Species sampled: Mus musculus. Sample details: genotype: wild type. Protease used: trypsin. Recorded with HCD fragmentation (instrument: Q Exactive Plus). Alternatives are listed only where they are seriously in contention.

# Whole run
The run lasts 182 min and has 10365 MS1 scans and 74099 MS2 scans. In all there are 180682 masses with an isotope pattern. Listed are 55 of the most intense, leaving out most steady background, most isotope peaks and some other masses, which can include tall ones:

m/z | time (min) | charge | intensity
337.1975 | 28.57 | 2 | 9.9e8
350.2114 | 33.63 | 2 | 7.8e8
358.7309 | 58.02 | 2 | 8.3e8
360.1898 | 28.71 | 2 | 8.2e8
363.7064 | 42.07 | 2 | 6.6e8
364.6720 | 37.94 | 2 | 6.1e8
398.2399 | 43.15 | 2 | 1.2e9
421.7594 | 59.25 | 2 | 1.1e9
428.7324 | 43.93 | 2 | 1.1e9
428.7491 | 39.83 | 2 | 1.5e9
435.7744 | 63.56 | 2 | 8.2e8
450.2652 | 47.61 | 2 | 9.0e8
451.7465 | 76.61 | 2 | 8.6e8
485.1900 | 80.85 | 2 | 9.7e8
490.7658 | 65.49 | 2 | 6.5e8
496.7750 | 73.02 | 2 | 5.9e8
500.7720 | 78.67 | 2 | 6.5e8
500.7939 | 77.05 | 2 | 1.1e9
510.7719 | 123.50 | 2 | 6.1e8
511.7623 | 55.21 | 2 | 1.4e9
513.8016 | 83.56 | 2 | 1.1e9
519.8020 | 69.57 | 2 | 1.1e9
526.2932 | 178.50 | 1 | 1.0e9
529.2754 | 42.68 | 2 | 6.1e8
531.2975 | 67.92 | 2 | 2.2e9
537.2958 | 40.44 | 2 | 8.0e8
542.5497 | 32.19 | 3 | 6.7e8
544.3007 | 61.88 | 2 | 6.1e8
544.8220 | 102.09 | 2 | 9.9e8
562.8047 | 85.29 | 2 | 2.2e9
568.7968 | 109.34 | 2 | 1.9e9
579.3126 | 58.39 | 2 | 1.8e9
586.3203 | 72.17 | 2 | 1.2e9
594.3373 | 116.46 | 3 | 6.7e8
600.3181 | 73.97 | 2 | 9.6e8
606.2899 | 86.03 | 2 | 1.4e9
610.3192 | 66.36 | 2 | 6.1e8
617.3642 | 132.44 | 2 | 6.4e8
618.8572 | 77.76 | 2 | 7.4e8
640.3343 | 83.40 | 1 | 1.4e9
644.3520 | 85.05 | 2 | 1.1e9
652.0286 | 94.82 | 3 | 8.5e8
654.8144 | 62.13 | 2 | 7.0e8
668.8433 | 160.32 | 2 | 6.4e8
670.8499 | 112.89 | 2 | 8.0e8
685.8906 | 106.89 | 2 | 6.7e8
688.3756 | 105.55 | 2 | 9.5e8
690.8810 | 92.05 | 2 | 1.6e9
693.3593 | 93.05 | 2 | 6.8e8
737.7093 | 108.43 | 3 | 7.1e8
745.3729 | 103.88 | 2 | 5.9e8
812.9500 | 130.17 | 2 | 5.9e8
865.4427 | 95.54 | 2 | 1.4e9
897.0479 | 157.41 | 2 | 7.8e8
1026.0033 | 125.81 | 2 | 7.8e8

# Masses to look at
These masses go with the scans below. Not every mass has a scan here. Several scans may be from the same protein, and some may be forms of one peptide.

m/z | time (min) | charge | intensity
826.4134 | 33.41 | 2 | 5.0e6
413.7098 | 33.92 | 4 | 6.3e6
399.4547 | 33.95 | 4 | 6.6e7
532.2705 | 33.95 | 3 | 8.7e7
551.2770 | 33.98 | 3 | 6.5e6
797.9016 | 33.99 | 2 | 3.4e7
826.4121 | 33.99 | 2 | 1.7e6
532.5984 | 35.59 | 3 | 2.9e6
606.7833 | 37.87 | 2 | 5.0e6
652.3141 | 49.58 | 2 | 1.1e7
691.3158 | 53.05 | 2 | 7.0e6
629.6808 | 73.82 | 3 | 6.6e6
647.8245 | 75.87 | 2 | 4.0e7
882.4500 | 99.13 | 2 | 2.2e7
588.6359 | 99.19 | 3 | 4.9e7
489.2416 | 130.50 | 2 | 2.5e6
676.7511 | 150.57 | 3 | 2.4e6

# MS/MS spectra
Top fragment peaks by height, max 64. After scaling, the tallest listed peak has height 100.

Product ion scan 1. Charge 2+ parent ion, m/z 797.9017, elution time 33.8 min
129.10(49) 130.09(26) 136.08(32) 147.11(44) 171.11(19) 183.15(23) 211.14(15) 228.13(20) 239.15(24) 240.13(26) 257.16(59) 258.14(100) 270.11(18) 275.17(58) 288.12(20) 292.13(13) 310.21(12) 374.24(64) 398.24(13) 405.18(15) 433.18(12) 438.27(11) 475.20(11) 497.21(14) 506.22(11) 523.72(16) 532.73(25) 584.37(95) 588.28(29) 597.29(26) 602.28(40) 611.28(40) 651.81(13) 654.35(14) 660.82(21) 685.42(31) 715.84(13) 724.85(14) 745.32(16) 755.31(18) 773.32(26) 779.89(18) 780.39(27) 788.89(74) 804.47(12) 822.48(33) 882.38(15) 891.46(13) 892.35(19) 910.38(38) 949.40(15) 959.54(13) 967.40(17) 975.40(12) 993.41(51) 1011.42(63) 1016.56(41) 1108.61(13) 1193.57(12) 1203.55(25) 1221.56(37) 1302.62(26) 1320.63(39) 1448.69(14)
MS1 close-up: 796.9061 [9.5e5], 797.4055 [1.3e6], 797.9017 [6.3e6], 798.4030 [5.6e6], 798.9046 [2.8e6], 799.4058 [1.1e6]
What it could be:
  EGTYQGHHTPIVQK (prob. 99%)
Source protein: Cytochrome c oxidase subunit 3 (mt-Co3, P00416)
Fragment assignments: y2-17 258.14 | y5 584.37 | prec-18(2+) 788.89 | y3 374.24 | b9 1011.42 | y2-18 257.16 | y2 275.17 | b9-18 993.41 | y1-18 129.10 | y1 147.11 | y9 1016.56 | b11-18(2+) 602.28 | b11(2+) 611.28 | b12 1320.63 | b8 910.38 | b11 1221.56 | y7 822.48 | imm. Y 136.08 | y6 685.42 | b12-18 1302.62 | b7 773.32 | y1-17 130.09 | b11-18 1203.55 | internal PI-28 183.15 | b12(2+) 660.82 | internal VQ 228.13 | b3 288.12 | b7-18 755.31 | b3-18 270.11 | a7 745.32 | a8 882.38 | internal PI 211.14 | b13(2+) 724.85 | b9-18(2+) 497.21 | b13 1448.69 | y11(2+) 654.35 | y8 959.54 | b12-18(2+) 651.81 | internal YQ 292.13 | b13-18(2+) 715.84 | y7-18 804.47 | a11 1193.57 | internal PIV 310.21 | b9(2+) 506.22 | internal PIVQ 438.27

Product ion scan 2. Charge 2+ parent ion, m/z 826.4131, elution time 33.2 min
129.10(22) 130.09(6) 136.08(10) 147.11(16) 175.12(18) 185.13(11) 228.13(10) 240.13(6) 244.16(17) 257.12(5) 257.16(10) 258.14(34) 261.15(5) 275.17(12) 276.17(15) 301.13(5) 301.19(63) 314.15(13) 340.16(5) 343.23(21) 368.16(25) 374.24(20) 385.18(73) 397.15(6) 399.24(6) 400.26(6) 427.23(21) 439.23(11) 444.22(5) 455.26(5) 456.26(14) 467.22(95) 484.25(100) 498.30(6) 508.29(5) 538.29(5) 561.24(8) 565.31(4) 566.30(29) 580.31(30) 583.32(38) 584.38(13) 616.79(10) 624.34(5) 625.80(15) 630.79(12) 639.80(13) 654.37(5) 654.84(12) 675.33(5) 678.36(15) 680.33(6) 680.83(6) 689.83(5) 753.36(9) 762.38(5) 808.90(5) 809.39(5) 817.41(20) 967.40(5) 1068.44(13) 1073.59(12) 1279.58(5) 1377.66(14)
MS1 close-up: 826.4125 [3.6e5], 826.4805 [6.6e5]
What it could be:
  EGTYQGH[Carbamidomethyl]HTPIVQK (prob. 20%)
  EGTYQGHH[Carbamidomethyl]TPIVQK (prob. 20%)
Source protein: Cytochrome c oxidase subunit 3 (mt-Co3, P00416), if the peptide is right
Fragment assignments for the first candidate: y2-17 258.14 | y1-18 129.10 | prec-18(2+) 817.41 | y3 374.24 | y1 147.11 | b12 1377.66 | b11(2+) 639.80 | b9 1068.44 | y5 584.38 | y2 275.17 | y9 1073.59 | b11-18(2+) 630.79 | imm. Y 136.08 | y2-18 257.16 | b13(2+) 753.36 | b5-18 561.24 | y1-17 130.09 | b12-18(2+) 680.33 | b12-17(2+) 680.83 | b8 967.40

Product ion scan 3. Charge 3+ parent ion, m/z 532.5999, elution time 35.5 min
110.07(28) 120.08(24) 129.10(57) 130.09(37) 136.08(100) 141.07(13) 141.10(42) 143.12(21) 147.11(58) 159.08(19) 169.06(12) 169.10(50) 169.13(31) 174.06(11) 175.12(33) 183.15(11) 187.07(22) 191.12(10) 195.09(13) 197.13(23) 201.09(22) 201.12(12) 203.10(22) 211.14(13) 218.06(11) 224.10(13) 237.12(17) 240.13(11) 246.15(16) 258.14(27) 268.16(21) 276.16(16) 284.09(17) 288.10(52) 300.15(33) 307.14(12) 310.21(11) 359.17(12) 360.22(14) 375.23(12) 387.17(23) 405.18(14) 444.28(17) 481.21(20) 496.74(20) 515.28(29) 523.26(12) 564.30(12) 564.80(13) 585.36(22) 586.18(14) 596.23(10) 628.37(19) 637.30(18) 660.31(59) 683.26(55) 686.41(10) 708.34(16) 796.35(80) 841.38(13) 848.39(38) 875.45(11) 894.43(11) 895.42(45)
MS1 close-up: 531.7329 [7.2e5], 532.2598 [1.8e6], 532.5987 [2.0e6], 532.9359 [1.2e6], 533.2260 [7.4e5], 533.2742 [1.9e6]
Compared with scan 1, this peptide measures about 0.99 Da heavier. Shared peaks include scan 1's y1. Shifted by that mass: scan 1's y2 to 276.16, y3 to 375.23, y5 to 585.36, y6 to 686.41.
What it could be:
  EGTYQGHHTPIVQ[Deamidated]K (prob. 99%)
Source protein: Cytochrome c oxidase subunit 3 (mt-Co3, P00416)
Fragment assignments: imm. Y 136.08 | y1 147.11 | y1-18 129.10 | y1-17 130.09 | imm. H 110.07 | y2-18 258.14 | b7(2+) 387.17 | y5 585.36 | b2 187.07 | a2 159.08 | y2 276.16 | y10-17(2+) 564.80 | y3 375.23 | y10-18(2+) 564.30 | b2-18 169.06 | internal PIV 310.21 | y6 686.41

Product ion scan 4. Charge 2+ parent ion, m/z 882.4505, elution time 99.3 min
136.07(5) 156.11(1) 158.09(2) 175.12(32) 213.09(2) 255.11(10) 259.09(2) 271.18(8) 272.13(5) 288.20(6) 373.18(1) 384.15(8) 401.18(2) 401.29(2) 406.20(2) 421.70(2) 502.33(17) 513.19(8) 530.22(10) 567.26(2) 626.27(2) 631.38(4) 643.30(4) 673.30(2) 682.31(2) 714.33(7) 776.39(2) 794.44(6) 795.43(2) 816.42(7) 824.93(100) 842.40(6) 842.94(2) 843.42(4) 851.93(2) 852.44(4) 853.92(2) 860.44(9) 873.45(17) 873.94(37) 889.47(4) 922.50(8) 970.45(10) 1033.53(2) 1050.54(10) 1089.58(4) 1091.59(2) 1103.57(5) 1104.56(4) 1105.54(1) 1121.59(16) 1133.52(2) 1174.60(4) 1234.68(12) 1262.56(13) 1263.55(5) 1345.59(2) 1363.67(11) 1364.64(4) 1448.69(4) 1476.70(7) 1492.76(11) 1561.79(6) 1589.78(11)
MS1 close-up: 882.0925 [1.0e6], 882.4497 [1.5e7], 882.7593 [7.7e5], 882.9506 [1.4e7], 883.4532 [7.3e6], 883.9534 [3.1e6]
What it could be:
  DREELAQQYETILR (prob. 99%)
Source protein: Synaptic vesicle glycoprotein 2A (Sv2a, Q9JIS5)
Fragment assignments: y13(2+) 824.93 | prec-17(2+) 873.94 | y1 175.12 | prec-18(2+) 873.45 | y4 502.33 | y9 1121.59 | b10 1262.56 | y10 1234.68 | y12 1492.76 | b13 1589.78 | b2-17 255.11 | y8 1050.54 | b4 530.22 | b8 970.45 | b4-17 513.19 | y2-17 271.18 | y7 922.50 | b3-17 384.15 | b6 714.33 | b12 1476.70 | y13-17(2+) 816.42 | a13 1561.79 | b7 842.40 | y6 794.44 | y2 288.20 | y9-18 1103.57 | b2 272.13 | imm. Y 136.07 | b5 643.30 | a12 1448.69 | y5 631.38 | y9-17 1104.56 | b9(2+) 567.26 | y1-17 158.09 | b11(2+) 682.31 | b3 401.18 | b11-18 1345.59 | b9 1133.52 | internal EE 259.09 | y3 401.29 | y8-17 1033.53 | b11-18(2+) 673.30 | b5-17 626.27 | b7(2+) 421.70 | a3 373.18

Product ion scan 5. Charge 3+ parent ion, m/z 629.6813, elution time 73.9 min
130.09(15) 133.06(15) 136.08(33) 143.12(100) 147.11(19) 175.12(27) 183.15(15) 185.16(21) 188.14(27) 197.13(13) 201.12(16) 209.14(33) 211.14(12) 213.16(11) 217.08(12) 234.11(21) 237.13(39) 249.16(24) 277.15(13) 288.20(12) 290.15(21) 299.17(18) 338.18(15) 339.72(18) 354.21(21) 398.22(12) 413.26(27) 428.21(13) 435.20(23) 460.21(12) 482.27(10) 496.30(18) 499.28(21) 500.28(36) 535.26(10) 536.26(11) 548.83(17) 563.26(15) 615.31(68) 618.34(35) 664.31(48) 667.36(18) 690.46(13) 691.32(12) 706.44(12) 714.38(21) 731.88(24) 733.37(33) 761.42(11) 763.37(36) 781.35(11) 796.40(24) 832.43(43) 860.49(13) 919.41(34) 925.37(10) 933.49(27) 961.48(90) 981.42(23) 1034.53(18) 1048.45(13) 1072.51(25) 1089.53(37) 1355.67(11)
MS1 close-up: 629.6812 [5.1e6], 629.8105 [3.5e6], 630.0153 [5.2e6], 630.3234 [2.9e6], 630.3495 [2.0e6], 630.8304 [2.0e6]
What it could be:
  RPNKPLFTGLVTQC[Carbamidomethyl]QK (prob. 99%)
Source protein: NAD(P)H-hydrate epimerase (Naxe, Q8K4Z3)
Fragment assignments: y5 664.31 | b2-17 237.13 | y6 763.37 | y8 933.49 | y3 435.20 | y1 147.11 | b4 496.30 | y9 1034.53 | y1-17 130.09 | y4 563.26 | b6 706.44

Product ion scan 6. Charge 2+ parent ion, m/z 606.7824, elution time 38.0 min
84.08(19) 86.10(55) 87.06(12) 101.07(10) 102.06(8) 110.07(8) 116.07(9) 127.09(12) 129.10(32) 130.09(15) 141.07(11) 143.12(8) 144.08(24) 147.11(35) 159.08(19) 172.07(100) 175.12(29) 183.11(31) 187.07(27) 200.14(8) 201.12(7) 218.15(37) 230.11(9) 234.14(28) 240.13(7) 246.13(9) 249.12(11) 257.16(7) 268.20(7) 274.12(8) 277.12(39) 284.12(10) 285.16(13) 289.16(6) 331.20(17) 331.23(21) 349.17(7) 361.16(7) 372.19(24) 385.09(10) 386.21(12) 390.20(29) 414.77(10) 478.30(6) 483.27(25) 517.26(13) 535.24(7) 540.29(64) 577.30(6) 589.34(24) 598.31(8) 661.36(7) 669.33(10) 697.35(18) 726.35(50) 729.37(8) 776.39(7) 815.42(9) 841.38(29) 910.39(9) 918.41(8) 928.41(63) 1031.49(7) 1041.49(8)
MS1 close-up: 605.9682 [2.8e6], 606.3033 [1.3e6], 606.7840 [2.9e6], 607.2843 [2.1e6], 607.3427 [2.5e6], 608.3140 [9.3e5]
What it could be:
  [Carbamidomethyl]-GGLSDGEGPPGGR (prob. 75%)
Source protein: Synaptic vesicle glycoprotein 2A (Sv2a, Q9JIS5), if the peptide is right
Fragment assignments: b2 172.07 | y6 540.29 | y10 928.41 | imm. L/I 86.10 | y8 726.35 | internal LS-18 183.11 | y9 841.38 | y1 175.12 | internal GE 187.07 | y5 483.27 | b4 372.19 | a2 144.08 | internal GE-28 159.08 | b3 285.16 | y4 386.21 | a1 87.06 | internal EGP 284.12 | y7 669.33 | y10-18 910.39 | y11 1041.49 | imm. E 102.06 | internal LS 201.12 | a3 257.16 | y3 289.16

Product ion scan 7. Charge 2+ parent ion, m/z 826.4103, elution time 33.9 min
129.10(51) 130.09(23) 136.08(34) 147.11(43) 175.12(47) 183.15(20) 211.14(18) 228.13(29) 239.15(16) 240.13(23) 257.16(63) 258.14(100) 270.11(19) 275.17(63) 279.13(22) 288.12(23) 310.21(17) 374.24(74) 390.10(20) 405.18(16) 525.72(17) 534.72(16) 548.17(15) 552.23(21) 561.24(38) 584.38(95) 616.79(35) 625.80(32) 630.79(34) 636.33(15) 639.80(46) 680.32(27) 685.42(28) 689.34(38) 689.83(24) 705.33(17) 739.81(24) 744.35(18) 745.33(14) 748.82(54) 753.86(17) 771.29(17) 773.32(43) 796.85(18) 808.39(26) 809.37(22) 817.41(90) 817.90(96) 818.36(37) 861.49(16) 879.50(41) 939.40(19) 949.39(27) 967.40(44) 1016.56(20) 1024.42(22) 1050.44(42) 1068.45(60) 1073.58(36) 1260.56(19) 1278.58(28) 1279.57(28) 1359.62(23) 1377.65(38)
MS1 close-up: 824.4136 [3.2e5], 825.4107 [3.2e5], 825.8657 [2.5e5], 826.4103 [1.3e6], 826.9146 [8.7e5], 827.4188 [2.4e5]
Relative to scan 1, this peptide measures about 57.02 Da heavier. The peaks in common include that scan's b3, b7, y1, y2, y3, y5 and y6. Moved by the same mass, divided by the ion's charge: scan 1's b8 to 967.40, b9 to 1068.45, b9(2+) to 534.72, b11 to 1278.58, b11(2+) to 639.80.
What it could be:
  EGTYQGHH[Carbamidomethyl]TPIVQK (prob. 90%)
Source protein: Cytochrome c oxidase subunit 3 (mt-Co3, P00416)
Fragment assignments: y2-17 258.14 | prec-17(2+) 817.90 | y5 584.38 | prec-18(2+) 817.41 | y3 374.24 | y2 275.17 | y2-18 257.16 | b9 1068.45 | y1-18 129.10 | b11(2+) 639.80 | b8 967.40 | y1 147.11 | b7 773.32 | b9-18 1050.44 | y7 879.50 | b12 1377.65 | b12(2+) 689.34 | y9 1073.58 | imm. Y 136.08 | b11-18(2+) 630.79 | internal VQ 228.13 | b11 1278.58 | y6 685.42 | b12-18(2+) 680.32 | b8-18 949.39 | y1-17 130.09 | b3 288.12 | y8 1016.56 | internal PI-28 183.15 | a8 939.40 | b3-18 270.11 | b13-18(2+) 744.35 | internal PI 211.14 | internal PIV 310.21 | b9-18(2+) 525.72 | b9(2+) 534.72 | y7-18 861.49 | a7 745.33

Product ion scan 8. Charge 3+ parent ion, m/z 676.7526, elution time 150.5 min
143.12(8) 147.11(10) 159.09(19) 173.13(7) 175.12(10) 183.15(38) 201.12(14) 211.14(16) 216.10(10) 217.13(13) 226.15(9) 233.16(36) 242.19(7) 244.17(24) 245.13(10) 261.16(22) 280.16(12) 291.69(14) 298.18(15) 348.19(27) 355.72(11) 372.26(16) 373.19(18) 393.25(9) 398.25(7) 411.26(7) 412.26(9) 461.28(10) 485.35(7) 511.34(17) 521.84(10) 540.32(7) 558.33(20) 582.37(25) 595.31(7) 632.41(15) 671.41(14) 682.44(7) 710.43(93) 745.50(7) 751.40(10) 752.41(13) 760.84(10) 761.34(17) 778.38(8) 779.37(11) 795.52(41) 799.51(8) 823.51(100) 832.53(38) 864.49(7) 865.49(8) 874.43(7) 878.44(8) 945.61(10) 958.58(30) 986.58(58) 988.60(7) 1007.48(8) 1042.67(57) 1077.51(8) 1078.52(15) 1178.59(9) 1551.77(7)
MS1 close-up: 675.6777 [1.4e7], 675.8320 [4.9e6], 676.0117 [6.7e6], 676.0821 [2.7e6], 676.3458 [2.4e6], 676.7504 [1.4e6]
What it could be:
  RLQIAQLYPISIFIKPK (prob. 99%)
Source protein: Disks large homolog 1 (Dlg1, Q811D0)
Fragment assignments: b7 823.51 | b6 710.43 | b8 986.58 | y9 1042.67 | a7 795.52 | y7 832.53 | internal PI-28 183.15 | internal IF-28 233.16 | a8 958.58 | internal SIF 348.19 | b5 582.37 | y2 244.17 | internal IF 261.16 | internal PISIF 558.33 | b4 511.34 | y3 372.26 | internal PI 211.14 | y5 632.41 | internal PIS 298.18 | b5(2+) 291.69 | internal PISIFI 671.41 | internal IS 201.12 | internal PIS-18 280.16 | b6(2+) 355.72 | y9(2+) 521.84 | y1 147.11 | internal ISIF 461.28 | y8 945.61 | y2-18 226.15 | b7(2+) 412.26 | y4 485.35 | internal IS-28 173.13 | internal PISI 411.26 | internal IK 242.19 | b3 398.25 | y6 745.50

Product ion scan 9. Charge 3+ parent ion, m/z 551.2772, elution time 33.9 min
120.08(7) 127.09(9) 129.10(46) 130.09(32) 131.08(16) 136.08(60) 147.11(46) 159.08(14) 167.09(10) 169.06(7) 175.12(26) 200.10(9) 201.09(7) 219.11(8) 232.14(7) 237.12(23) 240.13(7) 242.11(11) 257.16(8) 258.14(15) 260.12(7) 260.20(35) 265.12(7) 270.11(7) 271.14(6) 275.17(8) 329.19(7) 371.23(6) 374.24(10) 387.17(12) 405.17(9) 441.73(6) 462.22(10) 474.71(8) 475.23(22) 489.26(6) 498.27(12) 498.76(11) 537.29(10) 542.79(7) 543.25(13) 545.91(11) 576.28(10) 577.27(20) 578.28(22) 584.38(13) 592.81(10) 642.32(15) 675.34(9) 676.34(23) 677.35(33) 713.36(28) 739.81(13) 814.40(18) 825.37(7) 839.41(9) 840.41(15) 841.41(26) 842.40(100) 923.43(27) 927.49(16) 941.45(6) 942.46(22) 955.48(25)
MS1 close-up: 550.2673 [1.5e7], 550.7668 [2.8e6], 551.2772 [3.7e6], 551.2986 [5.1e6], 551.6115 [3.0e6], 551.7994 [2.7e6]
What it could be:
  EGTYQGHH[Carbamidomethyl]TPIVQK (prob. 20%)
  EGTYQGH[Carbamidomethyl]HTPIVQK (prob. 20%)
Source protein: Cytochrome c oxidase subunit 3 (mt-Co3, P00416), if the peptide is right
Fragment assignments for the first candidate: imm. Y 136.08 | y1 147.11 | y1-18 129.10 | y1-17 130.09 | y2-17 258.14 | a2 159.08 | y5 584.38 | b7(2+) 387.17 | y10-17(2+) 592.81 | y9(2+) 537.29 | y3 374.24 | y2-18 257.16 | y2 275.17 | a3 260.12 | b2-18 169.06 | b3-18 270.11

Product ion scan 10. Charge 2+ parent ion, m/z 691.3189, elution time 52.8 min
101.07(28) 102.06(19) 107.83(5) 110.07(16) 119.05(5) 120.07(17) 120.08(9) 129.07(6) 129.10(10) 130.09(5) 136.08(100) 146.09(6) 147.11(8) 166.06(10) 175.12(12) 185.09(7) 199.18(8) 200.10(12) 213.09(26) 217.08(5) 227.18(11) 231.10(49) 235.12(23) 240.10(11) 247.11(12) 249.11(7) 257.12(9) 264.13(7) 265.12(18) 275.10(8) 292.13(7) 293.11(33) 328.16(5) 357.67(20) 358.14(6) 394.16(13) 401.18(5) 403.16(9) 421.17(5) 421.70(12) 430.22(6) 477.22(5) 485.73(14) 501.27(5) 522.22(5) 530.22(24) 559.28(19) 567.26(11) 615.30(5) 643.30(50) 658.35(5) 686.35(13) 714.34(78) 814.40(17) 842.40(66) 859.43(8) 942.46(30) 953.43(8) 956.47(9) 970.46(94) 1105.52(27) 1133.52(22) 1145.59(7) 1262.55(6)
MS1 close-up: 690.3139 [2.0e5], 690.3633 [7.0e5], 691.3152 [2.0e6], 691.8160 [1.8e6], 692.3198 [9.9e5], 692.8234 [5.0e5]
Against scan 4, the neutral mass is about 382.26 Da lighter. Recurring here: that scan's b4, b5, b6, b7, b7(2+), b8, b9 and b9(2+). Shifted by that mass: that scan's y4 to 120.07 (y1 here), y5 to 249.11 (y2 here).
What it could be:
  DREELAQQYET (prob. 99%)
Source protein: Synaptic vesicle glycoprotein 2A (Sv2a, Q9JIS5)
Fragment assignments: imm. Y 136.08 | b8 970.46 | b6 714.34 | b7 842.40 | b5 643.30 | y2-18 231.10 | internal YE 293.11 | a8 942.46 | imm. Q 101.07 | a9 1105.52 | b4 530.22 | b9 1133.52 | b6(2+) 357.67 | y1-18 102.06 | internal YE-28 265.12 | y1 120.07 | a7 814.40 | b8(2+) 485.73 | y3-18 394.16 | a6 686.35 | b7(2+) 421.70 | internal AQ 200.10 | b9(2+) 567.26 | internal QYE-18 403.16 | internal QQ 257.12 | b8-17 953.43 | internal YE-18 275.10 | internal QY 292.13 | y2 249.11 | internal QY-28 264.13 | y4-18 522.22 | b8-17(2+) 477.22 | internal QYE 421.17 | internal AQQ 328.16 | b3 401.18

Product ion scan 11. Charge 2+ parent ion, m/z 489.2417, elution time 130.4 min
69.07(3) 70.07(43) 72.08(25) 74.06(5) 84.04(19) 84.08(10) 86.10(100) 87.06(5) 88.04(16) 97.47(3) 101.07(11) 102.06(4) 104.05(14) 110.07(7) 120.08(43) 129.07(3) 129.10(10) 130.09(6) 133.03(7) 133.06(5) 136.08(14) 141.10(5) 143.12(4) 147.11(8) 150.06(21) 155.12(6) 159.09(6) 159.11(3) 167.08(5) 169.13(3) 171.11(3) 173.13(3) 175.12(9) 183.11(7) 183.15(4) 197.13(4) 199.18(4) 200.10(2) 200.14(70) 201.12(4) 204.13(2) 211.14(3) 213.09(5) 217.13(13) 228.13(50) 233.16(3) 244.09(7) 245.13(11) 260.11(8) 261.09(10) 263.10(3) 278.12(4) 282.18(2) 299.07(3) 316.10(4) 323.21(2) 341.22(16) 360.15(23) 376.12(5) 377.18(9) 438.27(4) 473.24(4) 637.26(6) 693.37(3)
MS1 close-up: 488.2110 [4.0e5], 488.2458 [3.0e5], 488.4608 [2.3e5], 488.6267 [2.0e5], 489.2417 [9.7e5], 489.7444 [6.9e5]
What it could be:
  GGYVEMPPK (prob. 90%)
Source protein: Laminin subunit alpha-1 (Lama1, P19137)
Fragment assignments: imm. P 70.07 | imm. V 72.08 | imm. E-18 84.04 | y3 341.22 | imm. Y 136.08 | imm. M 104.05 | imm. K-17 84.08 | y1-18 129.10 | b4 377.18 | y1 147.11 | b3-18 260.11 | b6 637.26 | y1-17 130.09 | a2 87.06 | imm. E 102.06 | b3 278.12 | y3-18 323.21

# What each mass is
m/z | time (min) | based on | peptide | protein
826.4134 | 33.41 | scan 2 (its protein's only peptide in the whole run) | EGTYQGH[Carbamidomethyl]HTPIVQK (only a guess) | mt-Co3, if the peptide is right (rests on one peptide)
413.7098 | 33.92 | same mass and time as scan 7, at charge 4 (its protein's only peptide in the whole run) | EGTYQGHH[Carbamidomethyl]TPIVQK | mt-Co3 (rests on one peptide)
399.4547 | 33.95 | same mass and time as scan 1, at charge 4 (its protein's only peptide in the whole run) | EGTYQGHHTPIVQK | mt-Co3 (rests on one peptide)
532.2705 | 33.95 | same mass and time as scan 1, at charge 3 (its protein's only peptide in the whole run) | EGTYQGHHTPIVQK | mt-Co3 (rests on one peptide)
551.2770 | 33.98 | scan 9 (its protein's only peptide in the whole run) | EGTYQGHH[Carbamidomethyl]TPIVQK (only a guess) | mt-Co3, if the peptide is right (rests on one peptide)
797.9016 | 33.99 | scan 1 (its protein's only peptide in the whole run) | EGTYQGHHTPIVQK | mt-Co3 (rests on one peptide)
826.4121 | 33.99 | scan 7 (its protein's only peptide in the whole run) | EGTYQGHH[Carbamidomethyl]TPIVQK | mt-Co3 (rests on one peptide)
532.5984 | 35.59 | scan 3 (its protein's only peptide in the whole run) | EGTYQGHHTPIVQ[Deamidated]K | mt-Co3 (rests on one peptide)
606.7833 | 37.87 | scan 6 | [Carbamidomethyl]-GGLSDGEGPPGGR (uncertain) | Sv2a, if the peptide is right
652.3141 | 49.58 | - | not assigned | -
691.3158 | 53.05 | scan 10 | DREELAQQYET | Sv2a
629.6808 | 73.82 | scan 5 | RPNKPLFTGLVTQC[Carbamidomethyl]QK | Naxe
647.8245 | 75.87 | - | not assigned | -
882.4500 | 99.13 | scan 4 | DREELAQQYETILR | Sv2a
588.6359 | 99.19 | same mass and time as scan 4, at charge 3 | DREELAQQYETILR | Sv2a
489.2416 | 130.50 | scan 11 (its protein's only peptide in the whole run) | GGYVEMPPK | Lama1 (rests on one peptide)
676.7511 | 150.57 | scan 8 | RLQIAQLYPISIFIKPK | Dlg1

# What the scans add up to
- Scans 4 and 10: 2 peptides of Synaptic vesicle glycoprotein 2A (Sv2a, Q9JIS5). These scans cover residues 144-157 of its 742 residues. Scan 6 may belong here too.